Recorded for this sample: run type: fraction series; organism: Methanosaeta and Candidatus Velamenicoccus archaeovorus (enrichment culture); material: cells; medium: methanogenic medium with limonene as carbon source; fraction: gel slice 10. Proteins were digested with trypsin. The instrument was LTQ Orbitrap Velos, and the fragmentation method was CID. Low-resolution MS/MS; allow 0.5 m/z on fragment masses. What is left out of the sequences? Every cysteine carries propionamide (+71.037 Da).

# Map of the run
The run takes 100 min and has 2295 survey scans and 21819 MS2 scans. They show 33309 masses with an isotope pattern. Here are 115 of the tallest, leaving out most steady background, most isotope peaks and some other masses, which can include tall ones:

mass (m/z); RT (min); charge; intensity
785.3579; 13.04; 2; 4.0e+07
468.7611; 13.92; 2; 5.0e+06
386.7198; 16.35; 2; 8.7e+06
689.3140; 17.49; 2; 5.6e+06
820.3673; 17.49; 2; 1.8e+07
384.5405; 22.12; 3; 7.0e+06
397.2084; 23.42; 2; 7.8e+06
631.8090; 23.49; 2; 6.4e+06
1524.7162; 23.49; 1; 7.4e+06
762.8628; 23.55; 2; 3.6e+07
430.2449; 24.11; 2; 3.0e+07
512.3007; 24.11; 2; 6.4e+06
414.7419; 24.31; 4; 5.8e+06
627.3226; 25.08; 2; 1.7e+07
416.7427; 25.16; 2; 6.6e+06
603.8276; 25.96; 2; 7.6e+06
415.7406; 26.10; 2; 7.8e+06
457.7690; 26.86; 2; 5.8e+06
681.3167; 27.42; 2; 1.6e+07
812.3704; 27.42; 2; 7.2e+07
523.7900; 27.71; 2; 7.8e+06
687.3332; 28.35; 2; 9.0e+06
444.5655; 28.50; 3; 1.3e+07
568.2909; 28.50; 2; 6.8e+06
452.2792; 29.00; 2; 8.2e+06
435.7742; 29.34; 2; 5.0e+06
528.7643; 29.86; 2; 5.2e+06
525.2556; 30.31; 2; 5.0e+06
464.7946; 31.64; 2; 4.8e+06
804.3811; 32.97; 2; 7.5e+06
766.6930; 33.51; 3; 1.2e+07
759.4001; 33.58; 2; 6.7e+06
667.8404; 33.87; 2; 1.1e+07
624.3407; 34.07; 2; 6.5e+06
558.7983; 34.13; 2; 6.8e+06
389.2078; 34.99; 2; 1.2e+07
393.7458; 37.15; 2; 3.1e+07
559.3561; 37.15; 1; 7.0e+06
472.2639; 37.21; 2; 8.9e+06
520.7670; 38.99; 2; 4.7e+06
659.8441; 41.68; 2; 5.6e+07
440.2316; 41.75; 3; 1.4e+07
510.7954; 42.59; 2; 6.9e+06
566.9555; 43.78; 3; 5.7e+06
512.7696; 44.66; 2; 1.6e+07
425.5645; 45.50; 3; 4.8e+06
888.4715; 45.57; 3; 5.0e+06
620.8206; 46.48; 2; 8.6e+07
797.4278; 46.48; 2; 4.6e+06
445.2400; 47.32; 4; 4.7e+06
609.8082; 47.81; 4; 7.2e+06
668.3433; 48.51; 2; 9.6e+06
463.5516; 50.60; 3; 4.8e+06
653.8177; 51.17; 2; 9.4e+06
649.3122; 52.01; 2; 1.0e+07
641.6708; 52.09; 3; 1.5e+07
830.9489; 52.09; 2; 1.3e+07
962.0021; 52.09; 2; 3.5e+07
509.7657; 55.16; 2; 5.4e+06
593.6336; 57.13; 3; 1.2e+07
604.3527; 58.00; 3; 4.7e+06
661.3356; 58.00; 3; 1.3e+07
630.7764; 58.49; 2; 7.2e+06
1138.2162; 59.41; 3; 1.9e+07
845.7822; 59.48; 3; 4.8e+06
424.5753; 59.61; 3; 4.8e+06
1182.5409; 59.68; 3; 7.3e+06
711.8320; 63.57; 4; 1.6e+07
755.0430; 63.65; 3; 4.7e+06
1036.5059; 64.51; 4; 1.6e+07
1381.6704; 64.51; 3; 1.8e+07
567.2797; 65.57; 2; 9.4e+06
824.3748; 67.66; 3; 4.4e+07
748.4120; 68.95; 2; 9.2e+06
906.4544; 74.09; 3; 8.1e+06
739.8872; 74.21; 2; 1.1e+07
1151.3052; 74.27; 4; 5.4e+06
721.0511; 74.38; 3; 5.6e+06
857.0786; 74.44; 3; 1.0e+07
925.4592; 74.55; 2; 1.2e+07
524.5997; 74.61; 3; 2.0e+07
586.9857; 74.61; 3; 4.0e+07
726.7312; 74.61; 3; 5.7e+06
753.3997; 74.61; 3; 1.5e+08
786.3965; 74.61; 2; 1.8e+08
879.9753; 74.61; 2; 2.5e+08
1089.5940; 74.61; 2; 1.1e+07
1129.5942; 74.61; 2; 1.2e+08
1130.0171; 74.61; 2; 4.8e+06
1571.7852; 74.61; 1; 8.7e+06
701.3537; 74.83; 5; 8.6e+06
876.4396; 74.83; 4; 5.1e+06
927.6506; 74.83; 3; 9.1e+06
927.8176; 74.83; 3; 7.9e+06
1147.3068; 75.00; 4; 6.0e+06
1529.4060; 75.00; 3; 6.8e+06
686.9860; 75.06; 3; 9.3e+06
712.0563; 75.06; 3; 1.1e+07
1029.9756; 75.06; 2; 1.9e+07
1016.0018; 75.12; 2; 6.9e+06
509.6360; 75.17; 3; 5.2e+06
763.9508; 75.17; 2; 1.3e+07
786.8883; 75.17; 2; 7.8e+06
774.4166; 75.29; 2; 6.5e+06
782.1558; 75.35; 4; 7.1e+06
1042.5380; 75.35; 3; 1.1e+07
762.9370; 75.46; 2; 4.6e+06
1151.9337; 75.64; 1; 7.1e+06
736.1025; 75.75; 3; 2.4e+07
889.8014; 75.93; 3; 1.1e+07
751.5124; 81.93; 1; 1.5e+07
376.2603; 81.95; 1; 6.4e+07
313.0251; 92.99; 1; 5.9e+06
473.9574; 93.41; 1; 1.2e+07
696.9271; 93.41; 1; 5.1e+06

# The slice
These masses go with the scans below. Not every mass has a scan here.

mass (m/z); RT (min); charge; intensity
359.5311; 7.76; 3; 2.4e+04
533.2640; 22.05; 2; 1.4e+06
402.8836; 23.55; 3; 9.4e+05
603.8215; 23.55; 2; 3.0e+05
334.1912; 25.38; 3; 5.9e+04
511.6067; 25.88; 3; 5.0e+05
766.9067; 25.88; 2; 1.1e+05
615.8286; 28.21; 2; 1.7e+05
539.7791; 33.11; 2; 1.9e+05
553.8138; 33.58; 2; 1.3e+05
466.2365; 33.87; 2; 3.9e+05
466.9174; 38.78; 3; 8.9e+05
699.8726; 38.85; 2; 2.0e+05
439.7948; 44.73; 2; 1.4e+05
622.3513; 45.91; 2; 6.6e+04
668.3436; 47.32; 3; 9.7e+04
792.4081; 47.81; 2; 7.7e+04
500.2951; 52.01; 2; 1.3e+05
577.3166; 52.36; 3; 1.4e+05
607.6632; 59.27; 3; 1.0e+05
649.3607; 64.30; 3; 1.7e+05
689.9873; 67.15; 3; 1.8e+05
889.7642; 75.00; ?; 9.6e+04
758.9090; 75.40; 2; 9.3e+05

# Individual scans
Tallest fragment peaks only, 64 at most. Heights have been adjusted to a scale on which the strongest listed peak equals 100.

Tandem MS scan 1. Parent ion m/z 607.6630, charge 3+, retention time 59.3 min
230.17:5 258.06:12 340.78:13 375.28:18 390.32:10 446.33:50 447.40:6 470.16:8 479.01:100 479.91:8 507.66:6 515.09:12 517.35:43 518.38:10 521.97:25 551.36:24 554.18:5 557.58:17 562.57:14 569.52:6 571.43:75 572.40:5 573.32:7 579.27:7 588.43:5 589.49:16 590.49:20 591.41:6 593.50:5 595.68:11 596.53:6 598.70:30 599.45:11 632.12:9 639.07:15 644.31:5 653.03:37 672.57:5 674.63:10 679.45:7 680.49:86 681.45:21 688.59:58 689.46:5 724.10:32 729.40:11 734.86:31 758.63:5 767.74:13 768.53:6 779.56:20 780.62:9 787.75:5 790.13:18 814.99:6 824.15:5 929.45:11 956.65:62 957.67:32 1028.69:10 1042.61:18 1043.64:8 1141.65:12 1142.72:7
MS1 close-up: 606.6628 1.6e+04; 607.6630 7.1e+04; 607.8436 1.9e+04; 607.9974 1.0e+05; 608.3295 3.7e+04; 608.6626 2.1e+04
Plausible peptides:
1. IEDSQKDLLVYAASLR - 99%
Peak annotations: 375.28 [y3], 446.33 [y4], 517.35 [y5], 680.49 [y6], 340.78 [y6(2+)], 779.56 [y7], 390.32 [y7(2+)], 790.13 [y14(2+)], 573.32 [b5], 929.45 [b8], 1042.61 [b9], 521.97 [b9(2+)], 1141.65 [b10], 571.43 [b10(2+)], 653.03 [b11(2+)], 688.59 [b12(2+)], 724.10 [b13(2+)], 767.74 [b14(2+)], 824.15 [b15(2+)], 562.57 [b10-H2O(2+)], 679.45 [b12-H2O(2+)], 758.63 [b14-H2O(2+)], 814.99 [b15-H2O(2+)], 447.40 [y4 isotope], 518.38 [y5 isotope], 681.45 [y6 isotope], 780.62 [y7 isotope], 1043.64 [b9 isotope], 1142.72 [b10 isotope]

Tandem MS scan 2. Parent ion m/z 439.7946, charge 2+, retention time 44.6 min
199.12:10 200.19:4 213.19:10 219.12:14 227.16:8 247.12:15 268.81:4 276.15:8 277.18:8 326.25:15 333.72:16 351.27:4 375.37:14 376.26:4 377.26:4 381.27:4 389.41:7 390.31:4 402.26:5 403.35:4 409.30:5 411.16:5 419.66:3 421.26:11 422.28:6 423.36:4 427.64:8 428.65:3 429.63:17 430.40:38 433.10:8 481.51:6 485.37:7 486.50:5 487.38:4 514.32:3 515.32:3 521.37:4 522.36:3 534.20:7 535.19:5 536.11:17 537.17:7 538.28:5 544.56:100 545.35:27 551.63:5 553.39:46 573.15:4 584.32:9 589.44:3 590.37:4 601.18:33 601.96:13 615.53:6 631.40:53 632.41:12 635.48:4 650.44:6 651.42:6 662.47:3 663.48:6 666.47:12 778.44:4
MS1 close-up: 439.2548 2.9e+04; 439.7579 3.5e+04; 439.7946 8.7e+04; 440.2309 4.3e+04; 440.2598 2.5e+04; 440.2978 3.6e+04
Plausible peptides:
1. VLLPLAPR - 95%
Peak annotations: 553.39 [y5], 277.18 [y5(2+)], 666.47 [y6], 333.72 [y6(2+)], 213.19 [b2], 326.25 [b3], 423.36 [b4], 589.44 [b6-H2O], 430.40 [p-H2O(2+)]

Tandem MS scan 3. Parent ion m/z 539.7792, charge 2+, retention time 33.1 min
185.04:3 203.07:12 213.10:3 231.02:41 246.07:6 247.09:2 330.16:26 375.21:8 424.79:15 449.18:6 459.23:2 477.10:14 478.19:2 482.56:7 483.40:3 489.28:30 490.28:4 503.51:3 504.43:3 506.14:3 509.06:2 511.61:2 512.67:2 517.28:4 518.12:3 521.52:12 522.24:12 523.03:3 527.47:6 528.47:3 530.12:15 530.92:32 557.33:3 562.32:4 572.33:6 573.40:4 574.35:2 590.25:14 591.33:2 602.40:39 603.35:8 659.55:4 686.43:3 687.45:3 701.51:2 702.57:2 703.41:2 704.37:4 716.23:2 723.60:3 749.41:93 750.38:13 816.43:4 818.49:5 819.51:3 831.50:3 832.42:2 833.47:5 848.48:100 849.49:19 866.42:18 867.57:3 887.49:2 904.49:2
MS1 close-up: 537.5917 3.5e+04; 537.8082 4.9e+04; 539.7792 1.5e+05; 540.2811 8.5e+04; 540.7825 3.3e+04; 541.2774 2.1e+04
Plausible peptides:
1. TEVFLNEAR - 99%
Peak annotations: 246.07 [y2], 375.21 [y3], 489.28 [y4], 602.40 [y5], 749.41 [y6], 848.48 [y7], 424.79 [y7(2+)], 231.02 [b2], 330.16 [b3], 477.10 [b4], 590.25 [b5], 704.37 [b6], 833.47 [b7], 904.49 [b8], 831.50 [y7-NH3], 213.10 [b2-H2O], 459.23 [b4-H2O], 572.33 [b5-H2O], 686.43 [b6-H2O], 687.45 [b6-NH3], 816.43 [b7-NH3], 887.49 [b8-NH3], 203.07 [a2], 530.92 [p-H2O(2+)], 478.19 [b4 isotope], 490.28 [y4 isotope], 591.33 [b5 isotope], 603.35 [y5 isotope], 750.38 [y6 isotope], 832.42 [y7-NH3 isotope], 849.49 [y7 isotope]

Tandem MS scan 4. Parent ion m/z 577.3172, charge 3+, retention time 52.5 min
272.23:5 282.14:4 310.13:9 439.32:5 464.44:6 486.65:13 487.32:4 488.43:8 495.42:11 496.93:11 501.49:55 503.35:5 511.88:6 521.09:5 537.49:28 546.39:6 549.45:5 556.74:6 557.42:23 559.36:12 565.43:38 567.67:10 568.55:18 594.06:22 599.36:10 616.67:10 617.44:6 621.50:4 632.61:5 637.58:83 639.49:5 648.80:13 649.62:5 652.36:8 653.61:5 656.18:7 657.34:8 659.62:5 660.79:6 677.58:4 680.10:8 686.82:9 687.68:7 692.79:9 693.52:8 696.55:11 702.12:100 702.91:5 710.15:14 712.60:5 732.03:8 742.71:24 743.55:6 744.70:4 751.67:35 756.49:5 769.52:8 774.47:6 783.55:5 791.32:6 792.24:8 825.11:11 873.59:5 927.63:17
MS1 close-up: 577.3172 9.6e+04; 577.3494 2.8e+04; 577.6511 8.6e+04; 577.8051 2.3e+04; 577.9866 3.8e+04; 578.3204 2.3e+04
Plausible peptides:
1. EVVESLTPFLEKNPK - 99%
Peak annotations: 537.49 [y9(2+)], 594.06 [y10(2+)], 637.58 [y11(2+)], 702.12 [y12(2+)], 751.67 [y13(2+)], 657.34 [b6], 686.82 [b12(2+)], 310.13 [b3-H2O], 439.32 [b4-H2O], 501.49 [y13(3+) or b9(2+)], 792.24 [b14(2+) or y14-H2O(2+)]

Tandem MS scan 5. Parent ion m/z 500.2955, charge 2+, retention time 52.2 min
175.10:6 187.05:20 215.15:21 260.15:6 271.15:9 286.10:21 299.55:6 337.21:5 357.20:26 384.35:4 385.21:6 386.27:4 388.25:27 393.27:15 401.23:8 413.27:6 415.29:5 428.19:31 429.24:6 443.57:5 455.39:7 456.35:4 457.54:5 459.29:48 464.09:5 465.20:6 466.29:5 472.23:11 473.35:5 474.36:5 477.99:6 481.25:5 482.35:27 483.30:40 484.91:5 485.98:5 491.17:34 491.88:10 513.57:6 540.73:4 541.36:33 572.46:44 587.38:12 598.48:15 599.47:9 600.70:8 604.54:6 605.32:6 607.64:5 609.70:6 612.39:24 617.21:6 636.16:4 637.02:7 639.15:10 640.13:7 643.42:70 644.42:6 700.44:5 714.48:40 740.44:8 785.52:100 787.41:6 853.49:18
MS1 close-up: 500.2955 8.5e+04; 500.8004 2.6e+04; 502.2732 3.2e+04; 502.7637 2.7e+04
Plausible peptides:
1. DVAAALAQLK - 99%
Peak annotations: 260.15 [y2], 388.25 [y3], 459.29 [y4], 572.46 [y5], 643.42 [y6], 714.48 [y7], 785.52 [y8], 393.27 [y8(2+)], 215.15 [b2], 286.10 [b3], 357.20 [b4], 428.19 [b5], 541.36 [b6], 612.39 [b7], 740.44 [b8], 853.49 [b9], 187.05 [a2], 491.17 [p-H2O(2+)], 429.24 [b5 isotope], 644.42 [y6 isotope]

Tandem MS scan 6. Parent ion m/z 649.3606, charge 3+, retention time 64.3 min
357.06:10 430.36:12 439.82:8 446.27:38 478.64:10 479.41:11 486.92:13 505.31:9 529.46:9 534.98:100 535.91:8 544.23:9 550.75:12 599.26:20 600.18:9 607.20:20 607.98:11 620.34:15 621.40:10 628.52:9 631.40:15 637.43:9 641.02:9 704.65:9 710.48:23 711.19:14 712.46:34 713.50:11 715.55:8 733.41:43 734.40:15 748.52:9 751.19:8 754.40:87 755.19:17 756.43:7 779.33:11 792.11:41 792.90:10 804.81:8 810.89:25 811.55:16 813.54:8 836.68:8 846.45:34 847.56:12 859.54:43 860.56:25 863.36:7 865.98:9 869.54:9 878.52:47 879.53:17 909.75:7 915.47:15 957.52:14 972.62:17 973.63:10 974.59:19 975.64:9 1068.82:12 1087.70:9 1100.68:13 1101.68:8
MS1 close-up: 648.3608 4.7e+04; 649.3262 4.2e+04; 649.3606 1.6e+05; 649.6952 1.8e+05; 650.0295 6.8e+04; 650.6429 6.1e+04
Plausible peptides:
1. RSLQNLFIQIIDDDKK - 99%
Peak annotations: 505.31 [y4], 620.34 [y5], 733.41 [y6], 846.45 [y7], 974.59 [y8], 1087.70 [y9], 712.46 [b6], 859.54 [b7], 430.36 [b7(2+)], 972.62 [b8], 486.92 [b8(2+)], 1100.68 [b9], 836.68 [b14(2+)], 715.55 [y6-H2O], 957.52 [y8-NH3], 713.50 [b6 isotope], 734.40 [y6 isotope], 847.56 [y7 isotope], 860.56 [b7 isotope], 973.63 [b8 isotope], 975.64 [y8 isotope], 1101.68 [b9 isotope]

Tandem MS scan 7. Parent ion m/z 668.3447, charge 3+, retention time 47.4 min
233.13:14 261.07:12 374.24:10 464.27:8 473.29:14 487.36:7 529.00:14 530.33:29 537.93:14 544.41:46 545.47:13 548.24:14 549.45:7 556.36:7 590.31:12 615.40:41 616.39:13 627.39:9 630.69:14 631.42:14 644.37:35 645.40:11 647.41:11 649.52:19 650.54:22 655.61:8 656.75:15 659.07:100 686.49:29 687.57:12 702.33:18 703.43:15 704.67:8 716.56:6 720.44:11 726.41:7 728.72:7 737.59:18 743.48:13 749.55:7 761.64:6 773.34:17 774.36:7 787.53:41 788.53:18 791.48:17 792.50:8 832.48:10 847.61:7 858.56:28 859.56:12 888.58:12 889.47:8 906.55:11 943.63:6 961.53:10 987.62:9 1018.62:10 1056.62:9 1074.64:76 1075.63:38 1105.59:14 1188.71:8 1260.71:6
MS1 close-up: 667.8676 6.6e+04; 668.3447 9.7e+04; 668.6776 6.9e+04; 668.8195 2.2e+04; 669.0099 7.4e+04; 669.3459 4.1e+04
Plausible peptides:
1. AKDAGLVEVDVYVNGPGSGR - 90%
Peak annotations: 473.29 [y5], 530.33 [y6], 644.37 [y7], 743.48 [y8], 906.55 [y9], 556.36 [b6], 655.61 [b7], 1260.71 [b12], 737.59 [b14(2+)], 726.41 [y8-NH3], 627.39 [y7-NH3 or a7], 645.40 [y7 isotope]

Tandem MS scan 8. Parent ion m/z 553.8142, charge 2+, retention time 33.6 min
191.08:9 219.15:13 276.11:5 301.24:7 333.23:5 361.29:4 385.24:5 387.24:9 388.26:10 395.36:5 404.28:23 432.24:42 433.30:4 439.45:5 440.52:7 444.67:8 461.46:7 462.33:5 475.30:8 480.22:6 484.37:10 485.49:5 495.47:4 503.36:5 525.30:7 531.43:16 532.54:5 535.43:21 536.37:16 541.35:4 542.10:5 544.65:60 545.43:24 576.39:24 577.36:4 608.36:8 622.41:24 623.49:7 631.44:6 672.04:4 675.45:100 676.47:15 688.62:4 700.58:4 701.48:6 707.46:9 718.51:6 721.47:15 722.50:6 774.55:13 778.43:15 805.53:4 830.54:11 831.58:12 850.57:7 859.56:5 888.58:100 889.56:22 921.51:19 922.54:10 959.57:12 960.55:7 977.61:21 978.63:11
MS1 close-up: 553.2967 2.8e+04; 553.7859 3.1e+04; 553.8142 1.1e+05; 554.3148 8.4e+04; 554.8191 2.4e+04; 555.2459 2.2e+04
Plausible peptides:
1. M(ox)KGQTILATK - 95%
Peak annotations: 432.24 [y4], 774.55 [y7], 831.58 [y8], 959.57 [y9], 276.11 [b2], 333.23 [b3], 675.45 [b6], 859.56 [b8], 960.55 [b9], 301.24 [y3-H2O], 544.65 [p-H2O(2+)], 676.47 [b6 isotope]

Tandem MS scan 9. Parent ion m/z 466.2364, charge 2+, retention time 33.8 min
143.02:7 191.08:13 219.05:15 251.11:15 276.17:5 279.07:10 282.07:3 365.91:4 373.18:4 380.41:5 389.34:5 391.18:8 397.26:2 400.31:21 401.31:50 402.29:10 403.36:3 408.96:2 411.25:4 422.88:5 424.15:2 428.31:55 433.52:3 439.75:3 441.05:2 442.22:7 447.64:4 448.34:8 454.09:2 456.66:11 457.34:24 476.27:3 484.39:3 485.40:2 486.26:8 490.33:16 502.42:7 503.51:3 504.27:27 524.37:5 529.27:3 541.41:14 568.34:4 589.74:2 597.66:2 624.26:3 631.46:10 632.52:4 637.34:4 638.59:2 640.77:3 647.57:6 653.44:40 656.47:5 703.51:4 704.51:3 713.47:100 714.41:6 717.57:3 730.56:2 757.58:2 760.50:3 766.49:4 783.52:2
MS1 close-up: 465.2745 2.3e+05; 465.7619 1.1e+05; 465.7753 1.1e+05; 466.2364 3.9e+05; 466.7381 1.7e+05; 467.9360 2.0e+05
Plausible peptides:
1. SMGDIPGVR - 99%
Peak annotations: 428.31 [y4], 541.41 [y5], 656.47 [y6], 713.47 [y7], 219.05 [b2], 276.17 [b3], 391.18 [b4], 504.27 [b5], 411.25 [y4-NH3], 524.37 [y5-NH3], 373.18 [b4-H2O], 486.26 [b5-H2O], 191.08 [a2], 476.27 [a5], 457.34 [p-H2O(2+)], 714.41 [y7 isotope]

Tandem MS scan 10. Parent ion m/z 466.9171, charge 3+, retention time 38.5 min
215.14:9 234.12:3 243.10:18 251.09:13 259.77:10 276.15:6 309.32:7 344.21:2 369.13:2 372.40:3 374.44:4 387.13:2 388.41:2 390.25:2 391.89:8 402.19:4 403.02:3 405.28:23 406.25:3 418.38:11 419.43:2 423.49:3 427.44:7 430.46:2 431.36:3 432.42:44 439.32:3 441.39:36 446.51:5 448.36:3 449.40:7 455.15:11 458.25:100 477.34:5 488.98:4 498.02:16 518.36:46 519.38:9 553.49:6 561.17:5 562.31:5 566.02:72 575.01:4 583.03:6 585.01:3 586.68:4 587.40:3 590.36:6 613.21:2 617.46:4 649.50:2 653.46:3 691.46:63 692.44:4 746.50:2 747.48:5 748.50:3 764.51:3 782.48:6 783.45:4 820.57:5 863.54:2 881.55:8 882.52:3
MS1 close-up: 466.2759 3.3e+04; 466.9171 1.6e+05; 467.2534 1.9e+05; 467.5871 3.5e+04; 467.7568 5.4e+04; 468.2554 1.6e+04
Plausible peptides:
1. IHPFEGTVIETR - 99%
Peak annotations: 276.15 [y2], 405.28 [y3], 518.36 [y4], 259.77 [y4(2+)], 617.46 [y5], 575.01 [y10(2+)], 251.09 [b2], 782.48 [b7], 881.55 [b8], 441.39 [b8(2+)], 498.02 [b9(2+)], 566.02 [y10-H2O(2+)], 477.34 [b4-H2O], 863.54 [b8-H2O], 432.42 [b8-H2O(2+)], 406.25 [y3 isotope], 519.38 [y4 isotope], 783.45 [b7 isotope], 882.52 [b8 isotope]

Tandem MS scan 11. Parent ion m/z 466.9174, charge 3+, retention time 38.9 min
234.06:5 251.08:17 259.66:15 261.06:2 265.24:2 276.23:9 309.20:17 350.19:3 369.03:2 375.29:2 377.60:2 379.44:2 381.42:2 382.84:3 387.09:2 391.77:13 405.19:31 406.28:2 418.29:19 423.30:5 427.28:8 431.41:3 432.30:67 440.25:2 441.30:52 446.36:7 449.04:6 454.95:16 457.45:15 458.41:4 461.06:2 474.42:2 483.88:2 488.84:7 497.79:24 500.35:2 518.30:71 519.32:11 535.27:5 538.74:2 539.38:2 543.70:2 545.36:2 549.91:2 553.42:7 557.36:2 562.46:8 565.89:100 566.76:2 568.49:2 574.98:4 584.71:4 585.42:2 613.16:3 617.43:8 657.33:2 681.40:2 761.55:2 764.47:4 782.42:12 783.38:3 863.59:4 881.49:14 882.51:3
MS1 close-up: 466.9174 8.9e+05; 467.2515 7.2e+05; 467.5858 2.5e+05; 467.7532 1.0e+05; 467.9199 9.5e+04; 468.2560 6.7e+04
Same precursor as scan 10 and at about the same time. Recurring here: that scan's b8(2+), b9(2+), y2, y3, y4, y4(2+), y5 and y10(2+).
Plausible peptides:
1. IHPFEGTVIETR - 99%
Peak annotations: 276.23 [y2], 405.19 [y3], 518.30 [y4], 259.66 [y4(2+)], 617.43 [y5], 309.20 [y5(2+)], 574.98 [y10(2+)], 251.08 [b2], 681.40 [b6], 782.42 [b7], 391.77 [b7(2+)], 881.49 [b8], 441.30 [b8(2+)], 497.79 [b9(2+)], 562.46 [b10(2+)], 500.35 [y4-H2O], 565.89 [y10-H2O(2+)], 432.30 [b8-H2O(2+)], 406.28 [y3 isotope], 519.32 [y4 isotope], 783.38 [b7 isotope], 882.51 [b8 isotope]

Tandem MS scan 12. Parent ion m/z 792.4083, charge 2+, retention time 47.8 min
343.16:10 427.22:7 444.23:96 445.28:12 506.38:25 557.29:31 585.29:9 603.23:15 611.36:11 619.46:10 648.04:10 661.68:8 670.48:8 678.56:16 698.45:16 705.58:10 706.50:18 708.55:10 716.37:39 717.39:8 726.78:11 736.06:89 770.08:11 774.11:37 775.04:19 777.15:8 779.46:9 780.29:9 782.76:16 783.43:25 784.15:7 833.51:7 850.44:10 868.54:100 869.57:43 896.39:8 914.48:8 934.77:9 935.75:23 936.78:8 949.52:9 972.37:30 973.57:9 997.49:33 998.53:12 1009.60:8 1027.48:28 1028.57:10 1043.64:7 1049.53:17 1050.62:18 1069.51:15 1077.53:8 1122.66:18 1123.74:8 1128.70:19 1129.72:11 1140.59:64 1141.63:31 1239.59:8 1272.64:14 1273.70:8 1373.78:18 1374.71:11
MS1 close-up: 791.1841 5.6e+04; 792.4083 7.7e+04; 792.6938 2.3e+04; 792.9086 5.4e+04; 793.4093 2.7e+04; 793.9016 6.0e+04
Plausible peptides:
1. IPTGSMEPTLIPGDR - 99%
Peak annotations: 444.23 [y4], 557.29 [y5], 670.48 [y6], 868.54 [y8], 997.49 [y9], 1128.70 [y10], 1272.64 [y12], 1373.78 [y13], 736.06 [y14(2+)], 716.37 [b7], 914.48 [b9], 1027.48 [b10], 1140.59 [b11], 427.22 [y4-NH3], 850.44 [y8-H2O], 896.39 [b9-H2O], 1009.60 [b10-H2O], 1122.66 [b11-H2O], 783.43 [p-H2O(2+)], 784.15 [p-NH3(2+)], 445.28 [y4 isotope], 717.39 [b7 isotope], 869.57 [y8 isotope], 998.53 [y9 isotope], 1028.57 [b10 isotope], 1123.74 [b11-H2O isotope], 1129.72 [y10 isotope], 1141.63 [b11 isotope], 1273.70 [y12 isotope], 1374.71 [y13 isotope]

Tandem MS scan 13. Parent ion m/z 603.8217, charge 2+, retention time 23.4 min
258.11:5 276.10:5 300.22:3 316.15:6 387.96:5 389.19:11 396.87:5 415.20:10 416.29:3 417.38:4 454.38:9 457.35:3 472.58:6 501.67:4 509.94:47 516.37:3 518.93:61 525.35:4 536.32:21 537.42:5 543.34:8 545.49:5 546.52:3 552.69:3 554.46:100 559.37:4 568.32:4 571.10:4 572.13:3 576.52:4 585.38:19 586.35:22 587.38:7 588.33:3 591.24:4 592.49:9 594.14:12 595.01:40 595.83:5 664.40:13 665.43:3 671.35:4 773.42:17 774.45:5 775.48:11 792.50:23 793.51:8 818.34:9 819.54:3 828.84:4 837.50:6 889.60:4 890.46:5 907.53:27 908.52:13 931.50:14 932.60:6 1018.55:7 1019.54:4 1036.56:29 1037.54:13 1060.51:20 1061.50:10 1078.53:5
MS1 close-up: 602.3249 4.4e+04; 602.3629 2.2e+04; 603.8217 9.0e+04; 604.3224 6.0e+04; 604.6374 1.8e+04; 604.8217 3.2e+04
Plausible peptides:
1. VAEDQKFLEK - 99%
Peak annotations: 276.10 [y2], 389.19 [y3], 536.32 [y4], 664.40 [y5], 792.50 [y6], 396.87 [y6(2+)], 907.53 [y7], 454.38 [y7(2+)], 1036.56 [y8], 518.93 [y8(2+)], 554.46 [y9(2+)], 300.22 [b3], 415.20 [b4], 543.34 [b5], 671.35 [b6], 818.34 [b7], 931.50 [b8], 1060.51 [b9], 258.11 [y2-H2O], 775.48 [y6-NH3], 890.46 [y7-NH3], 1018.55 [y8-H2O], 509.94 [y8-H2O(2+)], 595.01 [p-H2O(2+)], 416.29 [b4 isotope], 537.42 [y4 isotope], 665.43 [y5 isotope], 793.51 [y6 isotope], 908.52 [y7 isotope], 932.60 [b8 isotope], 1037.54 [y8 isotope], 1061.50 [b9 isotope]

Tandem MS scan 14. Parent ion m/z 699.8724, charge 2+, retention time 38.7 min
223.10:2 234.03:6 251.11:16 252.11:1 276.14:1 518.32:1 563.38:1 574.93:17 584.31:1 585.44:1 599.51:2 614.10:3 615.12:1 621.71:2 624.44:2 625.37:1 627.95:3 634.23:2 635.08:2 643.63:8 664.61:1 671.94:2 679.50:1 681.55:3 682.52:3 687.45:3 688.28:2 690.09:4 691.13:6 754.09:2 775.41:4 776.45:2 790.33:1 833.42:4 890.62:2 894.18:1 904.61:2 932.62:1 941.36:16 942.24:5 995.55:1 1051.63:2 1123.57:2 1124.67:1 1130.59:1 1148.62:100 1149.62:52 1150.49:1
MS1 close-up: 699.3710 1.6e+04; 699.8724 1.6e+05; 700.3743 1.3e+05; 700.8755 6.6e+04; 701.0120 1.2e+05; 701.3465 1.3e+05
Same neutral mass as scan 11, in a different charge state and at about the same time. The peaks in common include scan 11's b2, b6 and y10(2+).
Plausible peptides:
1. IHPFEGTVIETR - 99%
Peak annotations: 775.41 [y7], 904.61 [y8], 1051.63 [y9], 1148.62 [y10], 574.93 [y10(2+)], 643.63 [y11(2+)], 251.11 [b2], 624.44 [b5], 681.55 [b6], 1123.57 [b10], 691.13 [p-H2O(2+)], 625.37 [b5 isotope], 776.45 [y7 isotope], 1124.67 [b10 isotope], 1149.62 [y10 isotope]

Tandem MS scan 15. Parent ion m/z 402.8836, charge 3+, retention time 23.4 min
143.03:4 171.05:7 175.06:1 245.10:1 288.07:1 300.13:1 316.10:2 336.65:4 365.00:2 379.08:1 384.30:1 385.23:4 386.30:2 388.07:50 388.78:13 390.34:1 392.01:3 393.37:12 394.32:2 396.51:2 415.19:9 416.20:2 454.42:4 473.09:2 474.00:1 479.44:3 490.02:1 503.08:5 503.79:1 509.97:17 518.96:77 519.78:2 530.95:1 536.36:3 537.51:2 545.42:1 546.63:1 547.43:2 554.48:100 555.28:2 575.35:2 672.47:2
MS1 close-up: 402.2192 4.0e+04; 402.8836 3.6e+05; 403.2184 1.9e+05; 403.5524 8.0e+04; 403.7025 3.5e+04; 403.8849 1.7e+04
Same neutral mass as scan 13, at another charge and at about the same time. Recurring here: that scan's b4, y4, y7(2+), y8(2+) and y9(2+).
Plausible peptides:
1. VAEDQKFLEK - 99%
Peak annotations: 536.36 [y4], 454.42 [y7(2+)], 518.96 [y8(2+)], 554.48 [y9(2+)], 171.05 [b2], 415.19 [b4], 509.97 [y8-H2O(2+)], 143.03 [a2], 416.20 [b4 isotope]

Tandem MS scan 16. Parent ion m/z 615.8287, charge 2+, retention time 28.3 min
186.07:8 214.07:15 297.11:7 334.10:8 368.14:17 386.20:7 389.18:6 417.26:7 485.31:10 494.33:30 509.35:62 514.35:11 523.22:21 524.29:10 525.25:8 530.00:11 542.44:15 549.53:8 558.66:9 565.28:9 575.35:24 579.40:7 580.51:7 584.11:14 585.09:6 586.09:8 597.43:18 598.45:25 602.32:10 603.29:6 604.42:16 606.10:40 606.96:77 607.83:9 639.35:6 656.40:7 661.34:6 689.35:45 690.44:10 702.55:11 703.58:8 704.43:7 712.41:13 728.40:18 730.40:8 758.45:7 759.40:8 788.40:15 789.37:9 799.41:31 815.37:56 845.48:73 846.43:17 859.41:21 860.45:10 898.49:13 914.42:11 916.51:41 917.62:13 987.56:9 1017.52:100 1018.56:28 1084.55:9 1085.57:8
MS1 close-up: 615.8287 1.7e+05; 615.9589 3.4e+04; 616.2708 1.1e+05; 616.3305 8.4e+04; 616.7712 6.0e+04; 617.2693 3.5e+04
Plausible peptides:
1. NVTAGVNPM(ox)ALK - 99%
Peak annotations: 575.35 [y5], 689.35 [y6], 788.40 [y7], 845.48 [y8], 916.51 [y9], 1017.52 [y10], 509.35 [y10(2+)], 214.07 [b2], 386.20 [b4], 542.44 [b6], 656.40 [b7], 1084.55 [b11], 898.49 [y9-H2O], 297.11 [b3-H2O], 368.14 [b4-H2O], 639.35 [b7-NH3], 186.07 [a2], 606.96 [p-H2O(2+)], 690.44 [y6 isotope], 789.37 [y7 isotope], 846.43 [y8 isotope], 917.62 [y9 isotope], 1018.56 [y10 isotope]

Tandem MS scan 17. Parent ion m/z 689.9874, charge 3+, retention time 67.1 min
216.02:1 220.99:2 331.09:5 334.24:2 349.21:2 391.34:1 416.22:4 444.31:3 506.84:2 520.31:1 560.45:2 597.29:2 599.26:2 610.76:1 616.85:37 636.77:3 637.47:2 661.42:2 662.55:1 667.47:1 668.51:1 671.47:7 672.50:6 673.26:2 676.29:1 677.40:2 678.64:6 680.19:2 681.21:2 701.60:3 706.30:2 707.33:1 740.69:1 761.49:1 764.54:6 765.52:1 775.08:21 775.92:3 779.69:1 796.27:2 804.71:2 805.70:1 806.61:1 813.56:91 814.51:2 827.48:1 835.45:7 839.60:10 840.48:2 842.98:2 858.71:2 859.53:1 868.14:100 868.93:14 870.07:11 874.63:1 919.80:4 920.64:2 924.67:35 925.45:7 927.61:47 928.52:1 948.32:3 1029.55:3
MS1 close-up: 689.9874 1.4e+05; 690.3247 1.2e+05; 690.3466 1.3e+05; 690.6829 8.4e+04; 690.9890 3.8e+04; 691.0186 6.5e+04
Plausible peptides:
1. GYIGEFEFIDDGKSGMFR - 99%
Peak annotations: 506.84 [y9(2+)], 636.77 [y11(2+)], 701.60 [y12(2+)], 775.08 [y13(2+)], 839.60 [y14(2+)], 868.14 [y15(2+)], 924.67 [y16(2+)], 616.85 [y16(3+)], 334.24 [b3]

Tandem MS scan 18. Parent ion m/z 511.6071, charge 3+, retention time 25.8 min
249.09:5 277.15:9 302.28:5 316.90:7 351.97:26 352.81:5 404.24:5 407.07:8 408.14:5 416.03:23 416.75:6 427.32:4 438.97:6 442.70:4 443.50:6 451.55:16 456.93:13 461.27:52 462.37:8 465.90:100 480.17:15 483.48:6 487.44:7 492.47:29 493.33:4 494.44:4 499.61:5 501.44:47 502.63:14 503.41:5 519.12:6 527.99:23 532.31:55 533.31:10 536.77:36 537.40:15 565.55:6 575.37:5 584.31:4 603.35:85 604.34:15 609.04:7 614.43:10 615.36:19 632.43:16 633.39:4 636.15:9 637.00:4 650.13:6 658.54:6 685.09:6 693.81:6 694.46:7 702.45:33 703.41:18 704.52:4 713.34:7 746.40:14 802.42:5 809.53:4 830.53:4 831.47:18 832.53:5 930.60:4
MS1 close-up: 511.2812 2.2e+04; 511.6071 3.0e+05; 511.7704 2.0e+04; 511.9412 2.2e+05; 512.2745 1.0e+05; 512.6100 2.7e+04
Plausible peptides:
1. KSTPFAAQVAAGDAAK - 99%
Peak annotations: 404.24 [y4], 461.27 [y5], 532.31 [y6], 603.35 [y7], 702.45 [y8], 351.97 [y8(2+)], 830.53 [y9], 451.55 [y10(2+)], 609.04 [y13(2+)], 632.43 [b6], 831.47 [b8], 930.60 [b9], 465.90 [b9(2+)], 501.44 [b10(2+)], 536.77 [b11(2+)], 658.54 [b14(2+)], 615.36 [b6-NH3], 456.93 [b9-H2O(2+)], 492.47 [b10-H2O(2+)], 527.99 [b11-H2O(2+)], 416.03 [y9(2+) or b8(2+)], 462.37 [y5 isotope], 533.31 [y6 isotope], 604.34 [y7 isotope], 633.39 [b6 isotope], 832.53 [b8 isotope]

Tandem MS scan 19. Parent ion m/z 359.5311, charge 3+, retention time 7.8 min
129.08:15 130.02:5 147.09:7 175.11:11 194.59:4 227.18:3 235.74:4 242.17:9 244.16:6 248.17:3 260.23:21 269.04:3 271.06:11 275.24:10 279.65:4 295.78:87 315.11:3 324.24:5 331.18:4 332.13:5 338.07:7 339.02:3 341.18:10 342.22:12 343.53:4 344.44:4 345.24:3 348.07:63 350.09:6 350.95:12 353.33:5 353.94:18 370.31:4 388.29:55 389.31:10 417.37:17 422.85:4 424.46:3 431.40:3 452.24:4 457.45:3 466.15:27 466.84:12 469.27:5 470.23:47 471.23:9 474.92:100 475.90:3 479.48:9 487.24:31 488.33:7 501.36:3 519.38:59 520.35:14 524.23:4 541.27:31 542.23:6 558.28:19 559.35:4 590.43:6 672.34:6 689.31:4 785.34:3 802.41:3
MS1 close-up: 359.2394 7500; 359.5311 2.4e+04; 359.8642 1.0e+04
Plausible peptides:
1. KDNEAMLKK - 99%
Peak annotations: 147.09 [y1], 275.24 [y2], 388.29 [y3], 519.38 [y4], 260.23 [y4(2+)], 590.43 [y5], 295.78 [y5(2+)], 417.37 [y7(2+)], 474.92 [y8(2+)], 487.24 [b4], 558.28 [b5], 279.65 [b5(2+)], 689.31 [b6], 802.41 [b7], 129.08 [y1-H2O], 370.31 [y3-H2O], 341.18 [b3-NH3], 469.27 [b4-H2O], 672.34 [b6-NH3], 353.94 [p-H2O(3+)], 389.31 [y3 isotope], 488.33 [b4 isotope], 520.35 [y4 isotope], 559.35 [b5 isotope]

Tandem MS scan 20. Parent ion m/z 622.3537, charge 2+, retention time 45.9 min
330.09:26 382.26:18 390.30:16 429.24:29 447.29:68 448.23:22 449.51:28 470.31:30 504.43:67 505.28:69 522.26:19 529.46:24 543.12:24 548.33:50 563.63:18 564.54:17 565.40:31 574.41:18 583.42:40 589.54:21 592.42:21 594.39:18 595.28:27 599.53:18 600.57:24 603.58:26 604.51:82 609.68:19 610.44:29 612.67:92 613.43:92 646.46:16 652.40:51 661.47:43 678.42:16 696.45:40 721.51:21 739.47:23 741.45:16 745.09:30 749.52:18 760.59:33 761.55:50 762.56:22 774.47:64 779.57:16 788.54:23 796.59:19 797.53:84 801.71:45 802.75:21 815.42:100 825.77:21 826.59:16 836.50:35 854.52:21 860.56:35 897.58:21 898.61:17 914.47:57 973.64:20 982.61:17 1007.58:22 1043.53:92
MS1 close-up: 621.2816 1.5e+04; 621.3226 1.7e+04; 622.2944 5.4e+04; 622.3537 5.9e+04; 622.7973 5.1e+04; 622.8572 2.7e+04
Plausible peptides:
1. AADLVLITGGASR - 99%
Peak annotations: 390.30 [y4], 447.29 [y5], 548.33 [y6], 661.47 [y7], 774.47 [y8], 470.31 [b5], 583.42 [b6], 696.45 [b7], 797.53 [b8], 854.52 [b9], 982.61 [b11], 429.24 [y5-H2O], 565.40 [b6-H2O], 678.42 [b7-H2O], 779.57 [b8-H2O], 836.50 [b9-H2O], 448.23 [y5 isotope]

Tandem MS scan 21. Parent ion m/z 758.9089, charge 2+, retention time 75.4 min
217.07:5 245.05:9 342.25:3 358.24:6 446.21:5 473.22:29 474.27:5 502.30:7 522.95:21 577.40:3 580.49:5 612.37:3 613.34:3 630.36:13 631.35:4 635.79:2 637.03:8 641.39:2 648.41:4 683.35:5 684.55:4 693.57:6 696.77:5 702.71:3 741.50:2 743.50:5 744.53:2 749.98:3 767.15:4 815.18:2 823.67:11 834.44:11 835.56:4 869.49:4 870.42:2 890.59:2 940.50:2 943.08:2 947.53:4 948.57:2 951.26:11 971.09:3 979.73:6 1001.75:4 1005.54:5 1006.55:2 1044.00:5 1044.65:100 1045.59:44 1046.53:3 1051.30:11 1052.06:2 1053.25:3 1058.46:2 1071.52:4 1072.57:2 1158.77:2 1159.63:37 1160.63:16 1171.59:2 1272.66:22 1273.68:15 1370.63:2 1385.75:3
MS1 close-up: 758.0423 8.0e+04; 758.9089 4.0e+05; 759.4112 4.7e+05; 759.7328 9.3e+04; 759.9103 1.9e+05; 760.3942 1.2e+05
Plausible peptides:
1. MLLDPLADAMSVIK - 99%
Peak annotations: 446.21 [y4], 577.40 [y5], 648.41 [y6], 834.44 [y8], 947.53 [y9], 1044.65 [y10], 522.95 [y10(2+)], 1159.63 [y11], 580.49 [y11(2+)], 1272.66 [y12], 637.03 [y12(2+)], 1385.75 [y13], 693.57 [y13(2+)], 245.05 [b2], 358.24 [b3], 473.22 [b4], 683.35 [b6], 869.49 [b8], 940.50 [b9], 1071.52 [b10], 1370.63 [b13], 342.25 [y3-NH3], 630.36 [y6-H2O], 217.07 [a2], 749.98 [p-H2O(2+)], 835.56 [y8 isotope], 870.42 [b8 isotope], 948.57 [y9 isotope], 1045.59 [y10 isotope], 1072.57 [b10 isotope], 1160.63 [y11 isotope], 1273.68 [y12 isotope]

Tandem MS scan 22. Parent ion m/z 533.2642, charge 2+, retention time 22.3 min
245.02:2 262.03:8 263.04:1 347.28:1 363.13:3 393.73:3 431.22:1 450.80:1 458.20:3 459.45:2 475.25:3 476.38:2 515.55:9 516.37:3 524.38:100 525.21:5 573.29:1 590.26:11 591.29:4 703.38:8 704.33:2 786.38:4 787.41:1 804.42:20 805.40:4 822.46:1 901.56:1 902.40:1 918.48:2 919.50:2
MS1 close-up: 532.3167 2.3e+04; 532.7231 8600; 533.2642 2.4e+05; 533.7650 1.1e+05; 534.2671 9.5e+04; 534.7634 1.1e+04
Plausible peptides:
1. FNTIDQAEK - 99%
Peak annotations: 475.25 [y4], 590.26 [y5], 703.38 [y6], 804.42 [y7], 262.03 [b2], 363.13 [b3], 591.29 [b5], 786.38 [y7-H2O], 393.73 [y7-H2O(2+)], 245.02 [b2-NH3], 524.38 [p-H2O(2+)], 704.33 [y6 isotope], 805.40 [y7 isotope]

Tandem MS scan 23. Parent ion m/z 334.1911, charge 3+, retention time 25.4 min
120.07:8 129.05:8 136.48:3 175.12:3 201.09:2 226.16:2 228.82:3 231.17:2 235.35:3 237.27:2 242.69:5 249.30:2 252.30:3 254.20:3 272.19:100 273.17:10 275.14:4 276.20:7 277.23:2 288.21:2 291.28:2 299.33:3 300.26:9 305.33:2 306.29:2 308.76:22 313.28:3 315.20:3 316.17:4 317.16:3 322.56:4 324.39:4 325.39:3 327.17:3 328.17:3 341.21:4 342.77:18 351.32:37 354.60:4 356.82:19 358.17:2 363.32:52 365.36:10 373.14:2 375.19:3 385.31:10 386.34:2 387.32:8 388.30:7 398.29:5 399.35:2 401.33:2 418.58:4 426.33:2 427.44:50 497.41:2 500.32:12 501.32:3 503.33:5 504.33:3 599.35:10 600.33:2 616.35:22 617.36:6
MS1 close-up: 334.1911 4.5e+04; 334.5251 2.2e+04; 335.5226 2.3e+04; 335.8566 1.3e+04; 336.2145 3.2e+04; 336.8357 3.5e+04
Plausible peptides:
1. FKPQDIPR - 99%
Peak annotations: 175.12 [y1], 272.19 [y2], 385.31 [y3], 500.32 [y4], 363.32 [y6(2+)], 427.44 [y7(2+)], 276.20 [b2], 616.35 [b5], 308.76 [b5(2+)], 365.36 [b6(2+)], 254.20 [y2-H2O], 599.35 [b5-NH3], 120.07 [imm(F)], 386.34 [y3 isotope], 600.33 [b5-NH3 isotope], 617.36 [b5 isotope]

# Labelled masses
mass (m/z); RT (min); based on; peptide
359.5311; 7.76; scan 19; KDNEAMLKK
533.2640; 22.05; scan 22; FNTIDQAEK
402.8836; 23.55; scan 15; VAEDQKFLEK
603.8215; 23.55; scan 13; VAEDQKFLEK
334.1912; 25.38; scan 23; FKPQDIPR
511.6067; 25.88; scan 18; KSTPFAAQVAAGDAAK
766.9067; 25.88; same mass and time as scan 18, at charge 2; KSTPFAAQVAAGDAAK
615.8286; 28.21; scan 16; NVTAGVNPM(ox)ALK
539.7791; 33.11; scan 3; TEVFLNEAR
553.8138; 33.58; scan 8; M(ox)KGQTILATK
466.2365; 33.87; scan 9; SMGDIPGVR
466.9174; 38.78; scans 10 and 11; IHPFEGTVIETR
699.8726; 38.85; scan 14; IHPFEGTVIETR
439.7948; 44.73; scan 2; VLLPLAPR
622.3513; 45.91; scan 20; AADLVLITGGASR
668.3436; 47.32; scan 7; AKDAGLVEVDVYVNGPGSGR
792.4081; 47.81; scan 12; IPTGSMEPTLIPGDR
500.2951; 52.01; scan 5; DVAAALAQLK
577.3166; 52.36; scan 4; EVVESLTPFLEKNPK
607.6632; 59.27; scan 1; IEDSQKDLLVYAASLR
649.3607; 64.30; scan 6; RSLQNLFIQIIDDDKK
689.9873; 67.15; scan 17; GYIGEFEFIDDGKSGMFR
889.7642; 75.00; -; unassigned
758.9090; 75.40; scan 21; MLLDPLADAMSVIK